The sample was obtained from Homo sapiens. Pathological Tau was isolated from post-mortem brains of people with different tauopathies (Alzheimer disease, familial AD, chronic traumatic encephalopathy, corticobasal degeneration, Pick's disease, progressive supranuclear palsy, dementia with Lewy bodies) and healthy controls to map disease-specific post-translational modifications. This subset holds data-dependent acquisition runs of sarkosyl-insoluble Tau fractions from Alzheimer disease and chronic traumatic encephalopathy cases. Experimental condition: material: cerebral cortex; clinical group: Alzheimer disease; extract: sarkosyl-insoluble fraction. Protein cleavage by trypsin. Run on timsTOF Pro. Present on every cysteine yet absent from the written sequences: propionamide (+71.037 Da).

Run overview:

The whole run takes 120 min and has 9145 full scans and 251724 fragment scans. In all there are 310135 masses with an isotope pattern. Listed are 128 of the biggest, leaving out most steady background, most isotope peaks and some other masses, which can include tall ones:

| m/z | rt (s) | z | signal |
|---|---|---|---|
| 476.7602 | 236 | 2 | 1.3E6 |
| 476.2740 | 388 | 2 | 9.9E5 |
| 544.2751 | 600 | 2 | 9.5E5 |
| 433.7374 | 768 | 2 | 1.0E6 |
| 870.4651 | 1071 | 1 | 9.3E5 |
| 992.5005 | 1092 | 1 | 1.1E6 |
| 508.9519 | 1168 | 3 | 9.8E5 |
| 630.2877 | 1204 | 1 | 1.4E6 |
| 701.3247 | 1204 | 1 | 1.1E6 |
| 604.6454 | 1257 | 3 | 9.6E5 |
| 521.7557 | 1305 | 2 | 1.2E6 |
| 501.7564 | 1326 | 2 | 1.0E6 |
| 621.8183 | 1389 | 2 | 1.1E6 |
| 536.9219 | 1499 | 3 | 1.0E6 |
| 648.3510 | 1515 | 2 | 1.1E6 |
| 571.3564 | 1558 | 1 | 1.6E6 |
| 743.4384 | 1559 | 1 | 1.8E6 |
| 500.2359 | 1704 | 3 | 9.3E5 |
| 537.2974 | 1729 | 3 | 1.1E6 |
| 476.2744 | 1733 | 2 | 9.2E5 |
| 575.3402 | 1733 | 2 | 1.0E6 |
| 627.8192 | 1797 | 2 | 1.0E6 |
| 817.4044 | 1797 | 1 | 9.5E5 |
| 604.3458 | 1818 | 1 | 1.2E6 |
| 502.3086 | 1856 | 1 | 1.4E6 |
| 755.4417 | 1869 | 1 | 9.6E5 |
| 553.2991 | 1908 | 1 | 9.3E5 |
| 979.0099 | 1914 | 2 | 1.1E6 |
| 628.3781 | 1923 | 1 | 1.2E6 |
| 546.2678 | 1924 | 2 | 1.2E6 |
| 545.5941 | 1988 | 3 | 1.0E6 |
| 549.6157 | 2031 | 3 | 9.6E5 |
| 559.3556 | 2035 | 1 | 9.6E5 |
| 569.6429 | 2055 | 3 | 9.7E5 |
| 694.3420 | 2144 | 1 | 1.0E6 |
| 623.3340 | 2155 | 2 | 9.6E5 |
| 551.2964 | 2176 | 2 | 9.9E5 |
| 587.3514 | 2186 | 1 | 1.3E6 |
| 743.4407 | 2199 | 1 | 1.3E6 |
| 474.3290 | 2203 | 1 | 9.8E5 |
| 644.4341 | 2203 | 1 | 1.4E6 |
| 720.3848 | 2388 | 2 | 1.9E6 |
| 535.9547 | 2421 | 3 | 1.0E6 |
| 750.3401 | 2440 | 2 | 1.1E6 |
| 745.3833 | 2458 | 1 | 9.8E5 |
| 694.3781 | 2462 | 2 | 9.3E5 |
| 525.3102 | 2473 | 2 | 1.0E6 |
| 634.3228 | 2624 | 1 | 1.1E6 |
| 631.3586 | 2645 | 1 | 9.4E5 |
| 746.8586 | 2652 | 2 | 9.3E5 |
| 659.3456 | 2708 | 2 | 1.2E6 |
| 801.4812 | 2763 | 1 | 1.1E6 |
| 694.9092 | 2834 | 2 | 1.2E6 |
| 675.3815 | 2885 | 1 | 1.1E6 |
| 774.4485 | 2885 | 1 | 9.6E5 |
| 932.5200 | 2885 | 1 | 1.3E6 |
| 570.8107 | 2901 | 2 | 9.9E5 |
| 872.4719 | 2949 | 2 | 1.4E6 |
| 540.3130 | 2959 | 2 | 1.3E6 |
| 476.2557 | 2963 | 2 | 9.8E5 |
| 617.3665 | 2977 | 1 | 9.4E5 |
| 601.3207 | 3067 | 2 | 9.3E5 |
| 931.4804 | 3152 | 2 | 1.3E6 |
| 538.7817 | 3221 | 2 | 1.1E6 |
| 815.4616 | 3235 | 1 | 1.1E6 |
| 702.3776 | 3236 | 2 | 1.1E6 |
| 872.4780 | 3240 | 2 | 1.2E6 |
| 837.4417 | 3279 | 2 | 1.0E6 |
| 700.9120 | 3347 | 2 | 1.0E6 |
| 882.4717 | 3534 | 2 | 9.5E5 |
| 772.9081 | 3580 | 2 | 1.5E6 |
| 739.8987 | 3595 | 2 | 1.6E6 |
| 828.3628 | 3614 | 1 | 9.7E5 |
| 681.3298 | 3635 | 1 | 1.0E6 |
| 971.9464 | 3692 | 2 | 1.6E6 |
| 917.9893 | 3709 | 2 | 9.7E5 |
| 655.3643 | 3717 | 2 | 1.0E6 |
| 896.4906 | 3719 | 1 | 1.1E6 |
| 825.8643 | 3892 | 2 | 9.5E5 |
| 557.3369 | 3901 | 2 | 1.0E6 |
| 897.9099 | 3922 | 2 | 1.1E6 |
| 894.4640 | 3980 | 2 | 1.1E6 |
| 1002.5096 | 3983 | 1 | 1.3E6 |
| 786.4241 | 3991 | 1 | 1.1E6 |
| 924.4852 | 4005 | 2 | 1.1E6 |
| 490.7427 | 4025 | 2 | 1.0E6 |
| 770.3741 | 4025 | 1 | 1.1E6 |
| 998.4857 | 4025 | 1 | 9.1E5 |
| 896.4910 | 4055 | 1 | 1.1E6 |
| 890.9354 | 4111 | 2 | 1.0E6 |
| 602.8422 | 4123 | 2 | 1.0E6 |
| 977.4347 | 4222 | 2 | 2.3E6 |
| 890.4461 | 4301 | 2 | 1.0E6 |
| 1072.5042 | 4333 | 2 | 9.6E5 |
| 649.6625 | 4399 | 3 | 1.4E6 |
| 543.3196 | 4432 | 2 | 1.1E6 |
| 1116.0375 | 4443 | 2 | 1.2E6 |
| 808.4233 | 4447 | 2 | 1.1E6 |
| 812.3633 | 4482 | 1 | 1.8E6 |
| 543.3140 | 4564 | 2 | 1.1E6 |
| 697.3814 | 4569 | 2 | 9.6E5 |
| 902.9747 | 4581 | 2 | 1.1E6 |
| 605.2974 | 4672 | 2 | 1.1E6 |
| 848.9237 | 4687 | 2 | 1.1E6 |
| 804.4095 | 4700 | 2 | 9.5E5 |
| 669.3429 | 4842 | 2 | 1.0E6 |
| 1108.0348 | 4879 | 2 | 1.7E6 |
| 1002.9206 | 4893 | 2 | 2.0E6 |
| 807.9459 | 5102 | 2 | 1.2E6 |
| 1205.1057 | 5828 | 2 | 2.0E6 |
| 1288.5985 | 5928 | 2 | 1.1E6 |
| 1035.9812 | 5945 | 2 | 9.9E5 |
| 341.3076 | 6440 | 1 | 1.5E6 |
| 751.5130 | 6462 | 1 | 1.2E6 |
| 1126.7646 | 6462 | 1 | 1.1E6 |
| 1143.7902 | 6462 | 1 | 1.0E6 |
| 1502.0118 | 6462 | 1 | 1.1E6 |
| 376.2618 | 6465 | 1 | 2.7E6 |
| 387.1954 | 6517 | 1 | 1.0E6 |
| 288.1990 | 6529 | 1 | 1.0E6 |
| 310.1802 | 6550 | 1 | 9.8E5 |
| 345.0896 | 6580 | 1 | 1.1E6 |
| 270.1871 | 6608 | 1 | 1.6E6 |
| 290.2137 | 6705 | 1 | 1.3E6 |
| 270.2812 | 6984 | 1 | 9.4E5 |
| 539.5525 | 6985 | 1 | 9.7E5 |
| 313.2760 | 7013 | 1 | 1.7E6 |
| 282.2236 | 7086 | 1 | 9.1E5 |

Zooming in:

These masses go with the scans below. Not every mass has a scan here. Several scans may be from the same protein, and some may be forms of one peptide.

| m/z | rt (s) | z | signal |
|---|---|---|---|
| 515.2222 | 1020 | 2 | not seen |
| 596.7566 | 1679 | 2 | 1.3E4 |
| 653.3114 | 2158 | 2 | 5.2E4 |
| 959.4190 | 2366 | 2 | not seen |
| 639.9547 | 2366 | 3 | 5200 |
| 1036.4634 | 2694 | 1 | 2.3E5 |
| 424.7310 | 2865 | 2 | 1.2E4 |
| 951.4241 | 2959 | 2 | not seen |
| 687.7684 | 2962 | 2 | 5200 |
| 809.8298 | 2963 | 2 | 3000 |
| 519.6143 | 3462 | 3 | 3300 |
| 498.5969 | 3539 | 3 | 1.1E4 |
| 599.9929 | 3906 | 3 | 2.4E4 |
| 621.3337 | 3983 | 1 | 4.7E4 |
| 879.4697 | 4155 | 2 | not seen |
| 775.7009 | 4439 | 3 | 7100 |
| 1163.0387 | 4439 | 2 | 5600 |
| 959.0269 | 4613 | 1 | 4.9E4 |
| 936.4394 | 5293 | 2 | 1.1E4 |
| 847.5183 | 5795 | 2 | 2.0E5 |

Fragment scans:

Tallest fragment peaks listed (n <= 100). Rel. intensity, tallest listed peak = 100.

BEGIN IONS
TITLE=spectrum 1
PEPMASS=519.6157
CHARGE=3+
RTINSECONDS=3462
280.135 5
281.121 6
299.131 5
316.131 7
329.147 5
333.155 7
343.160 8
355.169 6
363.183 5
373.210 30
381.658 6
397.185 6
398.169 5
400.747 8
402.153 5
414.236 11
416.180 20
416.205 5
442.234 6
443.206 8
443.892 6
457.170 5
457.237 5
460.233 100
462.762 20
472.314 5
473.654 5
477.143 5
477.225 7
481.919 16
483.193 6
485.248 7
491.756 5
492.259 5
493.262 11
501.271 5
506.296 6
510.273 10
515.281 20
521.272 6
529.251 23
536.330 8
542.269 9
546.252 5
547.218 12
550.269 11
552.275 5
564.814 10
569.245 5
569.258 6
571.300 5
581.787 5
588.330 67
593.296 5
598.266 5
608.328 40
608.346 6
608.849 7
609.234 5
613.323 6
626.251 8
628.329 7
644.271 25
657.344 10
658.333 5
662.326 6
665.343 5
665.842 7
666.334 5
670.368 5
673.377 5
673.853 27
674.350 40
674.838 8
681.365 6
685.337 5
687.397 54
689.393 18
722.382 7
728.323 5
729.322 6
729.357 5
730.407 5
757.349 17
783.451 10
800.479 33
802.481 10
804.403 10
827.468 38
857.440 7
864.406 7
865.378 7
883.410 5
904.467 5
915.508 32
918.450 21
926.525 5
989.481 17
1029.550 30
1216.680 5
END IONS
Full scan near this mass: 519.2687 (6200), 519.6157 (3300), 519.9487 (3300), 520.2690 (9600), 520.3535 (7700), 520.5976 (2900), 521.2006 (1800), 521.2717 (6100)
Peak annotations: 363.183 -> y(3), 460.233 -> y(4), 588.330 -> y(5), 687.397 -> y(6), 800.479 -> y(7), 400.747 -> y(7)^2, 915.508 -> y(8), 1029.550 -> y(9), 515.281 -> y(9)^2, 564.814 -> y(10)^2, 608.328 -> y(11)^2, 673.853 -> y(12)^2, 722.382 -> y(13)^2, 481.919 -> y(13)^3, 757.349 -> b(7), 443.206 -> y(4)-NH3, 571.300 -> y(5)-NH3, 670.368 -> y(6)-NH3, 783.451 -> y(7)-NH3, 665.343 -> y(12)-NH3^2, 510.273 -> b(5)-H2O, 729.357 -> a(7), 316.131 -> internal-PMS, 329.147 -> internal-VND, 343.160 -> internal-NDI, 416.180 -> internal-SVND, 644.271 -> internal-PMSVND, 665.842 -> y(12)-NH3^2 M+1, 674.350 -> y(12)^2 M+1
Shortlist:
* IPMSVNDIVKPGMR (prob. 0.99)
From: DnaJ homolog subfamily B member 4 (DNAJB4, Q9UDY4)

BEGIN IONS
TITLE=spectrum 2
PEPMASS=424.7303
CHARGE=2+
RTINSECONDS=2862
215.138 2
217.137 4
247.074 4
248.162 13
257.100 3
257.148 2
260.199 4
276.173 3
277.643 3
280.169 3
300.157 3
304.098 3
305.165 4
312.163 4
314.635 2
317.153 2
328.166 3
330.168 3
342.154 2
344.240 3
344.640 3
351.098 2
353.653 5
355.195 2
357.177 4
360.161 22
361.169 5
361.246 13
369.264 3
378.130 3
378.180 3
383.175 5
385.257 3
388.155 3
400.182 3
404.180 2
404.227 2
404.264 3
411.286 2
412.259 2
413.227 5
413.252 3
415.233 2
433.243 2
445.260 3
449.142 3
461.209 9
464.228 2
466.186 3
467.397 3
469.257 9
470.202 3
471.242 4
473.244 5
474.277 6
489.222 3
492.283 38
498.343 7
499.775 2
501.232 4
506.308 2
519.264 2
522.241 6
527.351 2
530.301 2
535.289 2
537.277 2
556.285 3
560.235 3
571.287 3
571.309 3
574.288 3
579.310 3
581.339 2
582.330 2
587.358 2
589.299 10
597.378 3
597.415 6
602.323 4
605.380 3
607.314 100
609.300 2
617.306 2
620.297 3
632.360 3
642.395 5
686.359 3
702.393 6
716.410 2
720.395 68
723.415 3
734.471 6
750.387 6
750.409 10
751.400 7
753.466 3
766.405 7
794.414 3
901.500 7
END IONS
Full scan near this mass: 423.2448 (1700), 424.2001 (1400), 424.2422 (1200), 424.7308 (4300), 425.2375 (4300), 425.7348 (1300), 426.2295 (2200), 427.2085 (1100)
Peak annotations: 248.162 -> y(2), 361.246 -> y(3), 492.283 -> y(4), 607.314 -> y(5), 720.395 -> y(6), 357.177 -> b(4), 474.277 -> y(4)-H2O, 589.299 -> y(5)-H2O, 702.393 -> y(6)-H2O, 470.202 -> b(5)-H2O, 215.138 -> internal-LT, 247.074 -> internal-DM, 300.157 -> internal-ALD, 360.161 -> internal-LDM, 461.209 -> internal-DMLT, 473.244 -> internal-LDML
Shortlist:
* GALDMLTK (prob. 0.85)
From: L-xylulose reductase (DCXR, Q7Z4W1)

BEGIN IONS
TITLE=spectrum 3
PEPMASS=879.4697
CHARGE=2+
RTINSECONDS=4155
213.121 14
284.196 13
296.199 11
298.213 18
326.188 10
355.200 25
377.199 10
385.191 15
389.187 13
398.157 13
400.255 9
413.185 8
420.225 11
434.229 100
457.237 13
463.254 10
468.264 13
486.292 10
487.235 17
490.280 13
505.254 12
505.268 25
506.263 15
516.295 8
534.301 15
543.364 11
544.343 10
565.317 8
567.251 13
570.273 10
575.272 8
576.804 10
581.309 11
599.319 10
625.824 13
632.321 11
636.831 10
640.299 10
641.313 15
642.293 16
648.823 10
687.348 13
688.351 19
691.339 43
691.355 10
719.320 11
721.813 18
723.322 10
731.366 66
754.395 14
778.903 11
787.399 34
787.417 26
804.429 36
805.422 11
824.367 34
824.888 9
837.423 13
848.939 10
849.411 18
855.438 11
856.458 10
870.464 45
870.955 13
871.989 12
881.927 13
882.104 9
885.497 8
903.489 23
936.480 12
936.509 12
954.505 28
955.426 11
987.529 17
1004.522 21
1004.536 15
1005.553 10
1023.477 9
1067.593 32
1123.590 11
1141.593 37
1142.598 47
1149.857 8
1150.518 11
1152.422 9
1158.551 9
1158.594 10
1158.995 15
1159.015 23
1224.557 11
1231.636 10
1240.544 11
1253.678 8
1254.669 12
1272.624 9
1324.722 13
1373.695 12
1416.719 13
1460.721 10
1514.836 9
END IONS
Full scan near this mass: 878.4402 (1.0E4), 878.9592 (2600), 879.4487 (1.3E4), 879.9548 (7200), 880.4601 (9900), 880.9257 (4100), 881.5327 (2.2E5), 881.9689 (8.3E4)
Peak annotations: 377.199 -> y(3), 434.229 -> y(4), 505.268 -> y(5), 691.339 -> y(6), 804.429 -> y(7), 903.489 -> y(8), 1004.536 -> y(9), 1141.593 -> y(10), 1272.624 -> y(11), 636.831 -> y(11)^2, 1373.695 -> y(12), 687.348 -> y(12)^2, 1460.721 -> y(13), 787.399 -> y(14)^2, 298.213 -> b(3), 486.292 -> b(5), 754.395 -> b(7), 855.438 -> b(8), 954.505 -> b(9), 1067.593 -> b(10), 534.301 -> b(10)^2, 1253.678 -> b(11), 1324.722 -> b(12), 691.355 -> b(13)^2, 885.497 -> y(8)-H2O, 987.529 -> y(9)-NH3, 1123.590 -> y(10)-H2O, 778.903 -> y(14)-NH3^2, 599.319 -> b(6)-H2O, 837.423 -> b(8)-H2O, 936.509 -> b(9)-H2O, 870.464 -> prec-H2O^2, 870.955 -> prec-NH3^2, 1142.598 -> y(10) M+1
Shortlist:
* ALLSTMHTVLWAGETK (prob. 0.99)
From: Auxilin (DNAJC6, O75061)

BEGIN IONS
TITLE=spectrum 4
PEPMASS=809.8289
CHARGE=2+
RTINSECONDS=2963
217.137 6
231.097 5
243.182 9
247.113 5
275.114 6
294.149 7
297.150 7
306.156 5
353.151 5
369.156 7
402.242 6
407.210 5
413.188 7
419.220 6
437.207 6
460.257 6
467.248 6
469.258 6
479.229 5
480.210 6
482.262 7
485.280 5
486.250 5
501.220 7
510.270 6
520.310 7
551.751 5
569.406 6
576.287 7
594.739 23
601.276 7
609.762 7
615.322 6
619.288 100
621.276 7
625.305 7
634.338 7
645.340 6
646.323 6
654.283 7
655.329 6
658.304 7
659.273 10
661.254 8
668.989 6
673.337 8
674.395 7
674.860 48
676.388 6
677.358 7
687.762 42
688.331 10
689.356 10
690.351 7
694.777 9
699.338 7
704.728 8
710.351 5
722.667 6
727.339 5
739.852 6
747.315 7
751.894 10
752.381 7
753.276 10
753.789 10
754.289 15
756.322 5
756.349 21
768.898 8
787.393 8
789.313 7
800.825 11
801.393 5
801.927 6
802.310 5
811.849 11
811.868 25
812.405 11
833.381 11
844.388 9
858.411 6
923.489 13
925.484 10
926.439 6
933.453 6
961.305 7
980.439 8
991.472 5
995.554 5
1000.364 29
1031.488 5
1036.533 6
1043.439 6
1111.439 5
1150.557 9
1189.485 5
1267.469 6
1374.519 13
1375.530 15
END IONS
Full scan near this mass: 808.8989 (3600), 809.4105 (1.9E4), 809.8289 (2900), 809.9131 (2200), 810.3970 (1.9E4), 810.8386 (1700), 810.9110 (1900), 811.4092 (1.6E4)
Peak annotations: 306.156 -> y(2), 619.288 -> y(5), 756.349 -> y(6), 594.739 -> y(10)^2, 1374.519 -> y(12), 687.762 -> y(12)^2, 753.276 -> y(13)^2, 661.254 -> b(6), 1000.364 -> b(9), 601.276 -> y(5)-H2O, 413.188 -> b(4)-H2O, 217.137 -> a(2), 800.825 -> prec-H2O^2, 1375.530 -> y(12) M+1
Shortlist:
* IMGEDDDSHPSEMR (prob. 0.99)
From: PITH domain-containing protein 1 (PITHD1, Q9GZP4)

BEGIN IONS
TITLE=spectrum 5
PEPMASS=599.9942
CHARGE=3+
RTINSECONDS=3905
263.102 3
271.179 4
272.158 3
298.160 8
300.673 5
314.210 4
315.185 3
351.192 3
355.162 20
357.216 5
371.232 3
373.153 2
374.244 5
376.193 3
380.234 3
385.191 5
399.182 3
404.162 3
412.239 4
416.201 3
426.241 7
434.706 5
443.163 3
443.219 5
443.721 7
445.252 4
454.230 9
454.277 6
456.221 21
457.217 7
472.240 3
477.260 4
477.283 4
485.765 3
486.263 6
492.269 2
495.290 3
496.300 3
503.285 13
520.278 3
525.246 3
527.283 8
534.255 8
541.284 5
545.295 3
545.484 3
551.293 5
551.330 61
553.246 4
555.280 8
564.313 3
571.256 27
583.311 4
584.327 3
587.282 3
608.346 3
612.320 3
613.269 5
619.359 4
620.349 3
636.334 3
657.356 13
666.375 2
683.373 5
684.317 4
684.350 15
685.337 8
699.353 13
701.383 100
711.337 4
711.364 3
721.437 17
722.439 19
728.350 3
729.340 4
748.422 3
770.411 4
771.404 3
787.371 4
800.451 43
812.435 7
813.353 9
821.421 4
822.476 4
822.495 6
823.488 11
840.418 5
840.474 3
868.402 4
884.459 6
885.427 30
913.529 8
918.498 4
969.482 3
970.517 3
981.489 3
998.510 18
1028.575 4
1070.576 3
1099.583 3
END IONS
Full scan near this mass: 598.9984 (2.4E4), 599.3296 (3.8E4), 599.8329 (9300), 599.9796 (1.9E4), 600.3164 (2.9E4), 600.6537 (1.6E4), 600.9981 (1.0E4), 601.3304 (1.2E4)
Peak annotations: 374.244 -> y(3), 503.285 -> y(4), 300.673 -> y(5)^2, 701.383 -> y(6), 351.192 -> y(6)^2, 800.451 -> y(7), 913.529 -> y(8), 1028.575 -> y(9), 1099.583 -> y(10), 315.185 -> b(2), 412.239 -> b(3), 699.353 -> b(6), 770.411 -> b(7), 885.427 -> b(8), 443.219 -> b(8)^2, 998.510 -> b(9), 357.216 -> y(3)-NH3, 486.263 -> y(4)-NH3, 583.311 -> y(5)-NH3, 683.373 -> y(6)-H2O, 684.350 -> y(6)-NH3, 298.160 -> b(2)-NH3, 551.293 -> b(5)-NH3, 868.402 -> b(8)-NH3, 434.706 -> b(8)-NH3^2, 981.489 -> b(9)-NH3, 970.517 -> a(9), 314.210 -> internal-LVT, 355.162 -> internal-PEQ, 385.191 -> internal-PVGM, 454.230 -> internal-PEQV, 571.256 -> internal-PVGMAD
Shortlist:
* WKPVGMADLVTPEQVK (prob. 0.99)
From: Auxilin (DNAJC6, O75061)

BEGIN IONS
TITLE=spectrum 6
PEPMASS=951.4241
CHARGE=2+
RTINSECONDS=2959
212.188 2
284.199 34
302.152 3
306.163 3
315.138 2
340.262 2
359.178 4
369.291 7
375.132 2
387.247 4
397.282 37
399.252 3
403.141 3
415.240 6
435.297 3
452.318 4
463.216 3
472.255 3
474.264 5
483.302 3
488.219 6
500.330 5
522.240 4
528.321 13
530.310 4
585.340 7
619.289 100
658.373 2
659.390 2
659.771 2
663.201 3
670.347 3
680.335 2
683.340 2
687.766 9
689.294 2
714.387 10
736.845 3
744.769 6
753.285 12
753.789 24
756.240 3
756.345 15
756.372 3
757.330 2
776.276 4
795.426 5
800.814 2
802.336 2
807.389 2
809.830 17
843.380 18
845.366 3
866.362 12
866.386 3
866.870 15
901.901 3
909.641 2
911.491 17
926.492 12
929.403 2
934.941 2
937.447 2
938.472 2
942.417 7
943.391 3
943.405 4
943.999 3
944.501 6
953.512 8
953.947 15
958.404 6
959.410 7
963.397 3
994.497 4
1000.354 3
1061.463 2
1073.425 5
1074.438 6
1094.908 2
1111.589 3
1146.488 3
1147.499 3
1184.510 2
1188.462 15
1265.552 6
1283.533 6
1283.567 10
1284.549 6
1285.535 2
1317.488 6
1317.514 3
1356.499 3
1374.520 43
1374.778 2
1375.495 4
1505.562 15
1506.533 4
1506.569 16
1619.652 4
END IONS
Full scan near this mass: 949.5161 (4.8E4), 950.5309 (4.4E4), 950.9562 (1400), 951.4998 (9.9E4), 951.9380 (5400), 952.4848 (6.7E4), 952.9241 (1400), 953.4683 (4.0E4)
Compared with scan 4, the neutral mass is about 283.19 Da heavier. The peaks in common include scan 4's y(2), y(5), y(6), y(12), y(12)^2 and y(13)^2. Moved by the same mass: scan 4's b(9) to 1283.567 (b(12) here).
Peak annotations: 306.163 -> y(2), 522.240 -> y(4), 619.289 -> y(5), 756.345 -> y(6), 843.380 -> y(7), 958.404 -> y(8), 1073.425 -> y(9), 1188.462 -> y(10), 1317.488 -> y(11), 1374.520 -> y(12), 687.766 -> y(12)^2, 1505.562 -> y(13), 753.285 -> y(13)^2, 809.830 -> y(14)^2, 866.362 -> y(15)^2, 284.199 -> b(3), 397.282 -> b(4), 528.321 -> b(5), 585.340 -> b(6), 714.387 -> b(7), 1146.488 -> b(11), 1283.567 -> b(12), 1356.499 -> y(12)-H2O, 744.769 -> y(13)-NH3^2, 800.814 -> y(14)-H2O^2, 1265.552 -> b(12)-H2O, 500.330 -> a(5), 942.417 -> prec-H2O^2, 302.152 -> internal-IMG, 340.262 -> internal-III, 415.240 -> internal-IIMG, 866.870 -> y(15)^2 M+1, 1074.438 -> y(9) M+1, 1147.499 -> b(11) M+1, 1506.569 -> y(13) M+1
Shortlist:
* GIIIMGEDDDSHPSEMR (prob. 0.99)
From: PITH domain-containing protein 1 (PITHD1, Q9GZP4)

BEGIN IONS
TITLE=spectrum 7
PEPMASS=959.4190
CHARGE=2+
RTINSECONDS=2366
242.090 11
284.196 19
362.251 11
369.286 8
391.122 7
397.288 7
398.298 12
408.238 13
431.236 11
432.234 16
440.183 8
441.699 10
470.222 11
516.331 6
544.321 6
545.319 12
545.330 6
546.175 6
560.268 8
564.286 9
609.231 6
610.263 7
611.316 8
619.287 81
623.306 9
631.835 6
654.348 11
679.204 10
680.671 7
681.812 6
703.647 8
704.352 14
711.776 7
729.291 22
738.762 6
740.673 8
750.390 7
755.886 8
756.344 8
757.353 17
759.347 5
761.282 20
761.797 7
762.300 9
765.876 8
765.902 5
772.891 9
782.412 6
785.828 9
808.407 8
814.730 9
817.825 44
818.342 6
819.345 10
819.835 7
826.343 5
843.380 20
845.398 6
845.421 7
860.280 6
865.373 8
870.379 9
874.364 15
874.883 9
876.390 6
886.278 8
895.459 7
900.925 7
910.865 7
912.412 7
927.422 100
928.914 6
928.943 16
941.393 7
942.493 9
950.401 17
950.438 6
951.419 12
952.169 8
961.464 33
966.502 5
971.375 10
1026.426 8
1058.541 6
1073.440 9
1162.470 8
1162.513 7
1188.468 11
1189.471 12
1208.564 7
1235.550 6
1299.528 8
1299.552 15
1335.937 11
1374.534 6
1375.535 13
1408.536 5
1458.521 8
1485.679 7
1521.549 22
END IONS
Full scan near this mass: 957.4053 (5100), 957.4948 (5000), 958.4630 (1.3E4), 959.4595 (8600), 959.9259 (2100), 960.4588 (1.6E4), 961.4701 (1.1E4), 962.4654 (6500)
Compared with scan 6, the neutral mass is about 15.99 Da heavier. Recurring here: scan 6's b(3), b(4), y(5), y(6), y(7), y(9), y(10) and y(12). Shifted by that mass, divided by the ion's charge: scan 6's b(5) to 544.321, b(12) to 1299.552, y(13) to 1521.549, y(13)^2 to 761.282, y(14)^2 to 817.825.
Peak annotations: 619.287 -> y(5), 756.344 -> y(6), 843.380 -> y(7), 1073.440 -> y(9), 1188.468 -> y(10), 1374.534 -> y(12), 1521.549 -> y(13), 761.282 -> y(13)^2, 817.825 -> y(14)^2, 874.364 -> y(15)^2, 284.196 -> b(3), 397.288 -> b(4), 544.321 -> b(5), 845.398 -> b(8), 1162.513 -> b(11), 1299.552 -> b(12), 826.343 -> y(7)-NH3, 941.393 -> y(8)-NH3, 785.828 -> y(14)-CH4SO^2, 865.373 -> y(15)-H2O^2, 1235.550 -> b(12)-CH4SO, 369.286 -> a(4), 927.422 -> prec-CH4SO^2, 950.401 -> prec-H2O^2, 1189.471 -> y(10) M+1
Shortlist:
* GIIIM[+15.9949]GEDDDSHPSEMR (prob. 0.99)
From: PITH domain-containing protein 1 (PITHD1, Q9GZP4)

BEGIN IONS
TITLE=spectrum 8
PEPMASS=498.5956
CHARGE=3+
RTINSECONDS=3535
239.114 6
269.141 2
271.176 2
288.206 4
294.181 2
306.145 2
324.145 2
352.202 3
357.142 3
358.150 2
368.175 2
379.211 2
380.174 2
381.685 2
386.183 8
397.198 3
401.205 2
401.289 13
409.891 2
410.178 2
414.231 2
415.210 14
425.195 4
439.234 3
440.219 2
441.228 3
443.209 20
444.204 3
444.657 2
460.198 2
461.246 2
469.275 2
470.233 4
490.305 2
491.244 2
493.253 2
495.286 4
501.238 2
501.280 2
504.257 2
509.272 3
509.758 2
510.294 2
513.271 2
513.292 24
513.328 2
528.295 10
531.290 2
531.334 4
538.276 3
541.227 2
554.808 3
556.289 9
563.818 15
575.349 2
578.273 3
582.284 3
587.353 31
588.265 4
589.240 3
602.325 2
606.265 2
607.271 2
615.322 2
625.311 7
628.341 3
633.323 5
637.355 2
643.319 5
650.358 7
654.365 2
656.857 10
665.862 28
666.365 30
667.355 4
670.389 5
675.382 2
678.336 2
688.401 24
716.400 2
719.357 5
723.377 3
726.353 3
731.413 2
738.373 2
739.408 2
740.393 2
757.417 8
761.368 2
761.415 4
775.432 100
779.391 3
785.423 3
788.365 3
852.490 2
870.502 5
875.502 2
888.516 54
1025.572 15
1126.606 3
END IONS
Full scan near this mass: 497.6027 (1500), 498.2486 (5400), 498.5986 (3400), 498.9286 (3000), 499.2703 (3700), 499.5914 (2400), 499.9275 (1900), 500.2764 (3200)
Peak annotations: 288.206 -> y(2), 401.289 -> y(3), 587.353 -> y(5), 294.181 -> y(5)^2, 688.401 -> y(6), 775.432 -> y(7), 888.516 -> y(8), 1025.572 -> y(9), 513.292 -> y(9)^2, 563.818 -> y(10)^2, 637.355 -> y(11)^2, 665.862 -> y(12)^2, 606.265 -> b(5), 719.357 -> b(6), 271.176 -> y(2)-NH3, 670.389 -> y(6)-H2O, 757.417 -> y(7)-H2O, 379.211 -> y(7)-H2O^2, 870.502 -> y(8)-H2O, 554.808 -> y(10)-H2O^2, 628.341 -> y(11)-H2O^2, 656.857 -> y(12)-H2O^2, 588.265 -> b(5)-H2O, 788.365 -> b(7)-H2O, 578.273 -> a(5), 239.114 -> internal-TH, 306.145 -> internal-GFT, 352.202 -> internal-THL, 368.175 -> internal-FTH-H2O, 386.183 -> internal-FTH, 401.205 -> internal-TGEL, 439.234 -> internal-THLS, 443.209 -> internal-GFTH, 666.365 -> y(12)^2 M+1
Shortlist:
* YGFTHLSTGELLR (prob. 0.99)
From: Adenylate kinase isoenzyme 5 (AK5, Q9Y6K8)

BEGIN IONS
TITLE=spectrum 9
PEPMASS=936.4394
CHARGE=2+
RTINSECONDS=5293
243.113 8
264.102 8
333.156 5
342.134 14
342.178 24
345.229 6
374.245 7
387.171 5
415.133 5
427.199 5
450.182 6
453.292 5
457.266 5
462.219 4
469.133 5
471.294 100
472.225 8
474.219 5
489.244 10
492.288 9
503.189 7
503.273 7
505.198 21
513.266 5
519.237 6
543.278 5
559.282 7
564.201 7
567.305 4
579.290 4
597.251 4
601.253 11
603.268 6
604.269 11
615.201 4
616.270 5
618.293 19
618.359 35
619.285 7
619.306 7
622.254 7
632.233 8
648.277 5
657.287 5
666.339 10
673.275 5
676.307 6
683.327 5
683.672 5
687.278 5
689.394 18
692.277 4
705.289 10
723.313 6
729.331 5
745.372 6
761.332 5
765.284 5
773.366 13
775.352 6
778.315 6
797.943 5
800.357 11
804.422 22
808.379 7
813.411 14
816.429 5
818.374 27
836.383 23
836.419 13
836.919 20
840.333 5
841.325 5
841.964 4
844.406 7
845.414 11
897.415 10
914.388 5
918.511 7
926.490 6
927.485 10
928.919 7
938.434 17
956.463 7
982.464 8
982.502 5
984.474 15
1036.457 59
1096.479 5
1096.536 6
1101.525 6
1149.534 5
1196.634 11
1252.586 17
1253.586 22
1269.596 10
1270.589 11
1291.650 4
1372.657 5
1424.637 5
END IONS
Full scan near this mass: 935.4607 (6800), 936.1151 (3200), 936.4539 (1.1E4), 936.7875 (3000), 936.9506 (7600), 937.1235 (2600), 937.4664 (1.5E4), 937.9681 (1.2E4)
Peak annotations: 264.102 -> y(2), 450.182 -> y(3), 597.251 -> y(4), 840.333 -> y(7), 1036.457 -> y(9), 1149.534 -> y(10), 622.254 -> b(7), 836.383 -> b(9), 705.289 -> b(8)-H2O, 818.374 -> b(9)-H2O
Shortlist:
* SGMTTGSTLPVEGGFWAC (prob. 0.90)
From: L-xylulose reductase (DCXR, Q7Z4W1)

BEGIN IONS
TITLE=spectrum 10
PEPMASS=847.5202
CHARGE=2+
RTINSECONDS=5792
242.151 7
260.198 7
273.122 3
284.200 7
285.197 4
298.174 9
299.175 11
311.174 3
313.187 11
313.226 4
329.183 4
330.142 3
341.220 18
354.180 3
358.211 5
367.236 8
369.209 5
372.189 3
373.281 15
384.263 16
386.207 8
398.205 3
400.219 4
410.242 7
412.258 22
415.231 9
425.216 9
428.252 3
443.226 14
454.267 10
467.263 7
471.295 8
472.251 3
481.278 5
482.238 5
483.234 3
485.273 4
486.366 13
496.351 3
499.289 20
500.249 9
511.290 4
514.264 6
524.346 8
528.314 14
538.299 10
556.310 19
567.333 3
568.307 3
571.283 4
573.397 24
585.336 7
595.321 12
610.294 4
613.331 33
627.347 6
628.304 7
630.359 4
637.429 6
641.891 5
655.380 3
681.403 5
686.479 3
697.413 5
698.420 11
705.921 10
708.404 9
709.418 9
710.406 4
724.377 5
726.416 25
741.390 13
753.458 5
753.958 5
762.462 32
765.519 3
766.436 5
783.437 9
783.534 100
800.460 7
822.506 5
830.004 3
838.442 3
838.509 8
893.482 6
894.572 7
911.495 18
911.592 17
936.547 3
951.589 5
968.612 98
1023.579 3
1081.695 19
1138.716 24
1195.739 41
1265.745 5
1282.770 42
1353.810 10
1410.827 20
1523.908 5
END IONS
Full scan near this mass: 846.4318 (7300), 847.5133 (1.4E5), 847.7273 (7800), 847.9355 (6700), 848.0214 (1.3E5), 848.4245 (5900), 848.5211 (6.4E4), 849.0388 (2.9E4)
Peak annotations: 968.612 -> y(9), 1282.770 -> y(12), 641.891 -> y(12)^2, 1410.827 -> y(13), 705.921 -> y(13)^2, 1523.908 -> y(14), 762.462 -> y(14)^2, 284.200 -> b(3), 412.258 -> b(4), 726.416 -> b(7), 951.589 -> y(9)-NH3, 1265.745 -> y(12)-NH3, 697.413 -> y(13)-NH3^2, 753.458 -> y(14)-H2O^2, 753.958 -> y(14)-NH3^2, 708.404 -> b(7)-H2O, 838.509 -> prec-H2O^2
Shortlist:
* AVIQVSQIVARGLIAR (prob. 0.85)
From: L-xylulose reductase (DCXR, Q7Z4W1)

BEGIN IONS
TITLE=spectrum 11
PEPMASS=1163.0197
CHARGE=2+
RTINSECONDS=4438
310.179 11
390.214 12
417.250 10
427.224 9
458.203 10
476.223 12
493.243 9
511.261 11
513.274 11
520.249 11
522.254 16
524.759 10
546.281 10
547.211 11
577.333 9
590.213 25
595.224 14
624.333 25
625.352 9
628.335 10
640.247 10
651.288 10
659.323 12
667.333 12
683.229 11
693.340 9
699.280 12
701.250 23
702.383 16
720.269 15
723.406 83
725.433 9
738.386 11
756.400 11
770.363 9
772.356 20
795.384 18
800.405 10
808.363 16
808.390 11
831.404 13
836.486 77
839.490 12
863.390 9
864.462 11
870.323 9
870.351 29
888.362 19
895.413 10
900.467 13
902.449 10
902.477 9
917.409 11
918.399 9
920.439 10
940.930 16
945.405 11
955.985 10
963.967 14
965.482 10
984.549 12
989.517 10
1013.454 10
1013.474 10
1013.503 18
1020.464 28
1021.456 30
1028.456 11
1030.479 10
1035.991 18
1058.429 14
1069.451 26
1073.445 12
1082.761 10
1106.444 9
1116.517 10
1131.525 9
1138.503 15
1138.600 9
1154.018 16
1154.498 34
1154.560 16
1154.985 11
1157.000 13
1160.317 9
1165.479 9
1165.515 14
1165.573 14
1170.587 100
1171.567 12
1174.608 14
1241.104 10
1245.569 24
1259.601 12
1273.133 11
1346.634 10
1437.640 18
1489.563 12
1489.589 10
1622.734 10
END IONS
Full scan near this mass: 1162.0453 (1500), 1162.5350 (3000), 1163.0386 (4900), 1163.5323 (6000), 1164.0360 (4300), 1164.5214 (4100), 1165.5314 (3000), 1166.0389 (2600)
Peak annotations: 390.214 -> y(3), 808.363 -> y(7), 895.413 -> y(8), 1069.451 -> y(9), 1489.563 -> y(12), 1020.464 -> y(17)^2, 511.261 -> b(5), 624.333 -> b(6), 723.406 -> b(7), 836.486 -> b(8), 493.243 -> b(5)-H2O, 1154.018 -> prec-H2O^2, 1154.498 -> prec-NH3^2
Shortlist:
* IGDPQLVICMDCSADTMTNR (prob. 0.90)
From: Adenylate kinase isoenzyme 5 (AK5, Q9Y6K8)

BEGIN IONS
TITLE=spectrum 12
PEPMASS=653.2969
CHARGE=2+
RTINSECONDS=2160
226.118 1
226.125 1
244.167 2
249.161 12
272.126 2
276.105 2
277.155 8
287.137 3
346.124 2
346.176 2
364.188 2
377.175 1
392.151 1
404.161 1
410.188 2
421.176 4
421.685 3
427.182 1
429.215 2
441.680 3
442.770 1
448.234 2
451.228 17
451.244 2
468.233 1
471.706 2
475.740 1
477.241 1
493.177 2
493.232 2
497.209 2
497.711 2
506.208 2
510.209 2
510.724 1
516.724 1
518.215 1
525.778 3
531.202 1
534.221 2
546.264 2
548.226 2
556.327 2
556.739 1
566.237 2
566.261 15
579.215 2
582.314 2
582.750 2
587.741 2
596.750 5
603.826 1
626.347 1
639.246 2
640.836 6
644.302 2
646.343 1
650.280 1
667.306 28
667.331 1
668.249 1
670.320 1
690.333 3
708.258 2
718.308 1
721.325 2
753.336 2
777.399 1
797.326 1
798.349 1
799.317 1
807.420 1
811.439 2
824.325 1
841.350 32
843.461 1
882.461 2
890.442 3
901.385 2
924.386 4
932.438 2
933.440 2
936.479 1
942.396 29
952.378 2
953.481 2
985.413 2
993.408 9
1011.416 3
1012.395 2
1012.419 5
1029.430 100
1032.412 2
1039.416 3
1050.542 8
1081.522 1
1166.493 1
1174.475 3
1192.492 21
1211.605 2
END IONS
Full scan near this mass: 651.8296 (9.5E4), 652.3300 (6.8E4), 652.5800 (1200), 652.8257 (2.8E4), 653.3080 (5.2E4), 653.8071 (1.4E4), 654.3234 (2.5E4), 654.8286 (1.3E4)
Peak annotations: 451.228 -> y(3), 566.261 -> y(4), 667.306 -> y(5), 841.350 -> y(6), 421.176 -> y(6)^2, 942.396 -> y(7), 471.706 -> y(7)^2, 1029.430 -> y(8), 1192.492 -> y(9), 596.750 -> y(9)^2, 277.155 -> b(2), 364.188 -> b(3), 287.137 -> y(2)-NH3, 650.280 -> y(5)-NH3, 824.325 -> y(6)-NH3, 924.386 -> y(7)-H2O, 1011.416 -> y(8)-H2O, 1012.395 -> y(8)-NH3, 506.208 -> y(8)-H2O^2, 1174.475 -> y(9)-H2O, 587.741 -> y(9)-H2O^2, 346.176 -> b(3)-H2O, 249.161 -> a(2)
Shortlist:
* IYSTCTDFER (prob. 0.99)
From: Auxilin (DNAJC6, O75061)

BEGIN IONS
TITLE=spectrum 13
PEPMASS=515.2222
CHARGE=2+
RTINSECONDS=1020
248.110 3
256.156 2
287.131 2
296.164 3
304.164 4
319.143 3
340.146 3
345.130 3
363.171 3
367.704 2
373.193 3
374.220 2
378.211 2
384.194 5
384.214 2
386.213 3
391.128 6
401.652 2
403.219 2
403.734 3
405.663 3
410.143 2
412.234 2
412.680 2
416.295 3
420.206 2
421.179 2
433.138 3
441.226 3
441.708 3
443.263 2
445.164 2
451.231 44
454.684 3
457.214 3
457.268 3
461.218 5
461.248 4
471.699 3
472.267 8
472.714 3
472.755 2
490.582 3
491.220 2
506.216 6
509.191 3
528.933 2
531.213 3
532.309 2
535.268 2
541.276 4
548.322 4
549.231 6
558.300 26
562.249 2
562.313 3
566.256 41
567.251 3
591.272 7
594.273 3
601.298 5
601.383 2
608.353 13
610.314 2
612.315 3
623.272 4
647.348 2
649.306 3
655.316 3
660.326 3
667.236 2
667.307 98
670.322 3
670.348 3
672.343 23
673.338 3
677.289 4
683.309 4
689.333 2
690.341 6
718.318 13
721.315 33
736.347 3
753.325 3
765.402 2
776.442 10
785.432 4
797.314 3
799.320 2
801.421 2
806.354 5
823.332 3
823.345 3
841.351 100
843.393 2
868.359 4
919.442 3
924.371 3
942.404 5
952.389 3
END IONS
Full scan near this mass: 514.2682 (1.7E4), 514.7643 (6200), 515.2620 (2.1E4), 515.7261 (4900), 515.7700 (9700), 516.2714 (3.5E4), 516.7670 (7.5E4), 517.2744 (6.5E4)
Compared with scan 12, this peptide measures about 276.15 Da lighter. Shared peaks include scan 12's y(3), y(4), y(5), y(6), y(6)^2, y(7) and y(7)^2.
Peak annotations: 304.164 -> y(2), 451.231 -> y(3), 566.256 -> y(4), 667.307 -> y(5), 841.351 -> y(6), 421.179 -> y(6)^2, 942.404 -> y(7), 471.699 -> y(7)^2, 287.131 -> y(2)-NH3, 549.231 -> y(4)-NH3, 823.345 -> y(6)-H2O, 506.216 -> prec-H2O^2, 391.128 -> internal-CTD
Shortlist:
* STCTDFER (prob. 0.99)
From: Auxilin (DNAJC6, O75061)

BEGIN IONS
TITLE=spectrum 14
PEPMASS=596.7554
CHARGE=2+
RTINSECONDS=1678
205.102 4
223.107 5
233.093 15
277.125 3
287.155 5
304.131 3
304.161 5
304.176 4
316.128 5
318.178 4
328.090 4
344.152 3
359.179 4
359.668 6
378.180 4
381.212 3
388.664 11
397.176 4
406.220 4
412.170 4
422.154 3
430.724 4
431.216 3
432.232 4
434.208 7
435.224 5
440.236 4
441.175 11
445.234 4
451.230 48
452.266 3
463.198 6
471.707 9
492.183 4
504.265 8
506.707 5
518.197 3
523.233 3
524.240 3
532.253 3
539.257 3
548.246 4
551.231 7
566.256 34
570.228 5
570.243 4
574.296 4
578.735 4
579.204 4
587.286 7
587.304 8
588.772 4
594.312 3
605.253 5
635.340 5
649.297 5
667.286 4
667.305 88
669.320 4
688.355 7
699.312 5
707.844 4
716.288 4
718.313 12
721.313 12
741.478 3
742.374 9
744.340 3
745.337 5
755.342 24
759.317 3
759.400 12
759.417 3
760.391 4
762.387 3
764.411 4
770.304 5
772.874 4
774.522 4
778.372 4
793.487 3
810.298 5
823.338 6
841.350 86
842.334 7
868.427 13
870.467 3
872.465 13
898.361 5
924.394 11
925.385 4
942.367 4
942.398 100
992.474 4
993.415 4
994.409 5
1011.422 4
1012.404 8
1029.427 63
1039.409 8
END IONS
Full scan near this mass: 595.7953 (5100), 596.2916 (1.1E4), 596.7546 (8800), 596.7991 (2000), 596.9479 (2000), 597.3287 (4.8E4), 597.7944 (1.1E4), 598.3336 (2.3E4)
Against scan 12, the neutral mass is about 113.08 Da lighter. Recurring here: scan 12's y(3), y(4), y(5), y(6), y(7), y(7)^2 and y(8).
Peak annotations: 304.161 -> y(2), 451.230 -> y(3), 566.256 -> y(4), 667.305 -> y(5), 841.350 -> y(6), 942.398 -> y(7), 471.707 -> y(7)^2, 1029.427 -> y(8), 434.208 -> y(3)-NH3, 548.246 -> y(4)-H2O, 649.297 -> y(5)-H2O, 823.338 -> y(6)-H2O, 412.170 -> y(6)-H2O^2, 924.394 -> y(7)-H2O, 1011.422 -> y(8)-H2O, 1012.404 -> y(8)-NH3, 506.707 -> y(8)-NH3^2, 233.093 -> b(2)-H2O, 223.107 -> a(2)
Shortlist:
* YSTCTDFER (prob. 0.99)
From: Auxilin (DNAJC6, O75061)

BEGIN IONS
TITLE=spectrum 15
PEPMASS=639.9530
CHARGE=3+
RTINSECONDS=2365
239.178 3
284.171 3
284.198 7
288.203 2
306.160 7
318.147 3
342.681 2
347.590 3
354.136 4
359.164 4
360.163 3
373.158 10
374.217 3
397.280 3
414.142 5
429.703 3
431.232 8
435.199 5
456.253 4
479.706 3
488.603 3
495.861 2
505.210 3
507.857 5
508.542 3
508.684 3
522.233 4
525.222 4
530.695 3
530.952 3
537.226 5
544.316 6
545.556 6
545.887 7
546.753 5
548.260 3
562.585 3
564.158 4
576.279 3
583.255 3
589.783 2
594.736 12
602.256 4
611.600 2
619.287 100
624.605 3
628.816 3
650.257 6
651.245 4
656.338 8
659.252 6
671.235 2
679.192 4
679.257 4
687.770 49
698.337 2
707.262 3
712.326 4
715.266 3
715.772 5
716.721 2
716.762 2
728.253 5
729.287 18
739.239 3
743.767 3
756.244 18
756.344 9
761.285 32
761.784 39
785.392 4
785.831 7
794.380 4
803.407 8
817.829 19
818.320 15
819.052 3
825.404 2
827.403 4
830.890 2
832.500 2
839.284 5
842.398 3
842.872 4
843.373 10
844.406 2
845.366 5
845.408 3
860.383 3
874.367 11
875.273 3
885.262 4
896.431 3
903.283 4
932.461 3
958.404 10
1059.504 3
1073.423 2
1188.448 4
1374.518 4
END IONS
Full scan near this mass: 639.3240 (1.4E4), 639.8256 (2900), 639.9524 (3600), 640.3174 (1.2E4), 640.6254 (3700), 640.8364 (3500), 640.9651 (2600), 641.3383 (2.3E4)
Same neutral mass as scan 7, at another charge and at about the same time. The peaks in common include scan 7's y(6), y(7), y(9), y(10), y(12), y(13)^2, y(14)^2 and y(15)^2.
Peak annotations: 306.160 -> y(2), 435.199 -> y(3), 522.233 -> y(4), 619.287 -> y(5), 756.344 -> y(6), 843.373 -> y(7), 958.404 -> y(8), 479.706 -> y(8)^2, 1073.423 -> y(9), 537.226 -> y(9)^2, 1188.448 -> y(10), 594.736 -> y(10)^2, 659.252 -> y(11)^2, 1374.518 -> y(12), 687.770 -> y(12)^2, 761.285 -> y(13)^2, 817.829 -> y(14)^2, 545.556 -> y(14)^3, 874.367 -> y(15)^2, 284.198 -> b(3), 397.280 -> b(4), 544.316 -> b(5), 845.408 -> b(8), 505.210 -> y(4)-NH3, 602.256 -> y(5)-NH3, 650.257 -> y(11)-H2O^2, 679.257 -> y(12)-NH3^2, 729.287 -> y(13)-CH4SO^2, 827.403 -> b(8)-H2O, 896.431 -> b(9)-CH4SO, 318.147 -> internal-IM[+15.9949]G, 431.232 -> internal-IIM[+15.9949]G, 545.887 -> y(14)^3 M+1, 761.784 -> y(13)^2 M+1
Shortlist:
* GIIIM[+15.9949]GEDDDSHPSEMR (prob. 0.99)
From: PITH domain-containing protein 1 (PITHD1, Q9GZP4)

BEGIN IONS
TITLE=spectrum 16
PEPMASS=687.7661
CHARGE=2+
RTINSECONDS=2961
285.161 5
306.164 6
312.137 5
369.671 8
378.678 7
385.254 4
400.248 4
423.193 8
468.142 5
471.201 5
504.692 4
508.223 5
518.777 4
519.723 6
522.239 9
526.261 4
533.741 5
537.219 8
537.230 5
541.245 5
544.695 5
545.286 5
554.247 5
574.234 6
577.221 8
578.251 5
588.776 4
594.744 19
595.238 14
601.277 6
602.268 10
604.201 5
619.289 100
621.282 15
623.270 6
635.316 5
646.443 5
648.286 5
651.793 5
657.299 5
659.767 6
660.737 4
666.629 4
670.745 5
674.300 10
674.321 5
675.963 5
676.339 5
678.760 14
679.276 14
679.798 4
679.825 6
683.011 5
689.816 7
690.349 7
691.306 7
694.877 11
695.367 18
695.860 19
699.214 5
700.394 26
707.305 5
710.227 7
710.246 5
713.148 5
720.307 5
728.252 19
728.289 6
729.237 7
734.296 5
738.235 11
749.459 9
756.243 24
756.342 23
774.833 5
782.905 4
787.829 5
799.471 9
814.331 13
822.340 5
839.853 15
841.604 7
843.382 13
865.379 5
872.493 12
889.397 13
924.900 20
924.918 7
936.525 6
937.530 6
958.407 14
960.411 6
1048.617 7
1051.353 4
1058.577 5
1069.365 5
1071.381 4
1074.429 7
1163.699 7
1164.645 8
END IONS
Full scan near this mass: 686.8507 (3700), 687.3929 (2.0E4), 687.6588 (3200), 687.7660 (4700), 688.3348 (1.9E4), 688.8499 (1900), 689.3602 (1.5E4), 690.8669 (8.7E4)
Relative to scan 4, the neutral mass is about 244.13 Da lighter. The two peak together, so the shorter may have broken off the longer in the ion source. Recurring here: that scan's y(2), y(5), y(6) and y(10)^2. Shifted by that mass: that scan's b(9) to 756.243 (b(7) here).
Peak annotations: 306.164 -> y(2), 522.239 -> y(4), 619.289 -> y(5), 756.342 -> y(6), 378.678 -> y(6)^2, 843.382 -> y(7), 958.407 -> y(8), 537.219 -> y(9)^2, 594.744 -> y(10)^2, 756.243 -> b(7), 1069.365 -> b(10), 601.277 -> y(5)-H2O, 602.268 -> y(5)-NH3, 369.671 -> y(6)-H2O^2, 471.201 -> y(8)-NH3^2, 738.235 -> b(7)-H2O, 1051.353 -> b(10)-H2O, 728.252 -> a(7), 678.760 -> prec-H2O^2
Shortlist:
* GEDDDSHPSEMR (prob. 0.99)
From: PITH domain-containing protein 1 (PITHD1, Q9GZP4)

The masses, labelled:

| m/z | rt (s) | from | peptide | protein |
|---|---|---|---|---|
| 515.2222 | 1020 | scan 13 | STCTDFER | DNAJC6 |
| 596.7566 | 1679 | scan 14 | YSTCTDFER | DNAJC6 |
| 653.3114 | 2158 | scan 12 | IYSTCTDFER | DNAJC6 |
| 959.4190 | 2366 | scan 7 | GIIIM[+15.9949]GEDDDSHPSEMR | PITHD1 |
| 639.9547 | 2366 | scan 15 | GIIIM[+15.9949]GEDDDSHPSEMR | PITHD1 |
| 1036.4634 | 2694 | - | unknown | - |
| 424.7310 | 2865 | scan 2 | GALDMLTK | DCXR |
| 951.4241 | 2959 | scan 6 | GIIIMGEDDDSHPSEMR | PITHD1 |
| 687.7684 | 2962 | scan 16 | GEDDDSHPSEMR | PITHD1 |
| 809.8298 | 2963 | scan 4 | IMGEDDDSHPSEMR | PITHD1 |
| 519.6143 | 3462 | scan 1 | IPMSVNDIVKPGMR | DNAJB4 |
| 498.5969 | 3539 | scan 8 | YGFTHLSTGELLR | AK5 |
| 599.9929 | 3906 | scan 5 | WKPVGMADLVTPEQVK | DNAJC6 |
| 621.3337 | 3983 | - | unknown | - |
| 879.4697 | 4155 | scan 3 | ALLSTMHTVLWAGETK | DNAJC6 |
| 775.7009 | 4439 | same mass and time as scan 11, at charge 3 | IGDPQLVICMDCSADTMTNR | AK5 |
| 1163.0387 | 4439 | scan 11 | IGDPQLVICMDCSADTMTNR | AK5 |
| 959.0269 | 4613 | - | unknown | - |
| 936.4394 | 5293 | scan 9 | SGMTTGSTLPVEGGFWAC | DCXR |
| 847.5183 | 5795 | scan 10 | AVIQVSQIVARGLIAR | DCXR |

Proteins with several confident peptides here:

- Scans 2, 9 and 10: 3 peptides of L-xylulose reductase (DCXR, Q7Z4W1). These scans cover residues 110-125, 154-161 and 227-244 of its 244 residues.
- Scans 3, 5, 12, 13 and 14: 5 peptides of Auxilin (DNAJC6, O75061). These scans cover residues 264-273 and 835-866 of its 913 residues.
- Scans 4, 6, 7, 15 and 16: 3 peptides of PITH domain-containing protein 1 (PITHD1, Q9GZP4). These scans cover residues 90-106 of its 211 residues.
- Scans 8 and 11: 2 peptides of Adenylate kinase isoenzyme 5 (AK5, Q9Y6K8). These scans cover residues 400-412 and 477-496 of its 562 residues.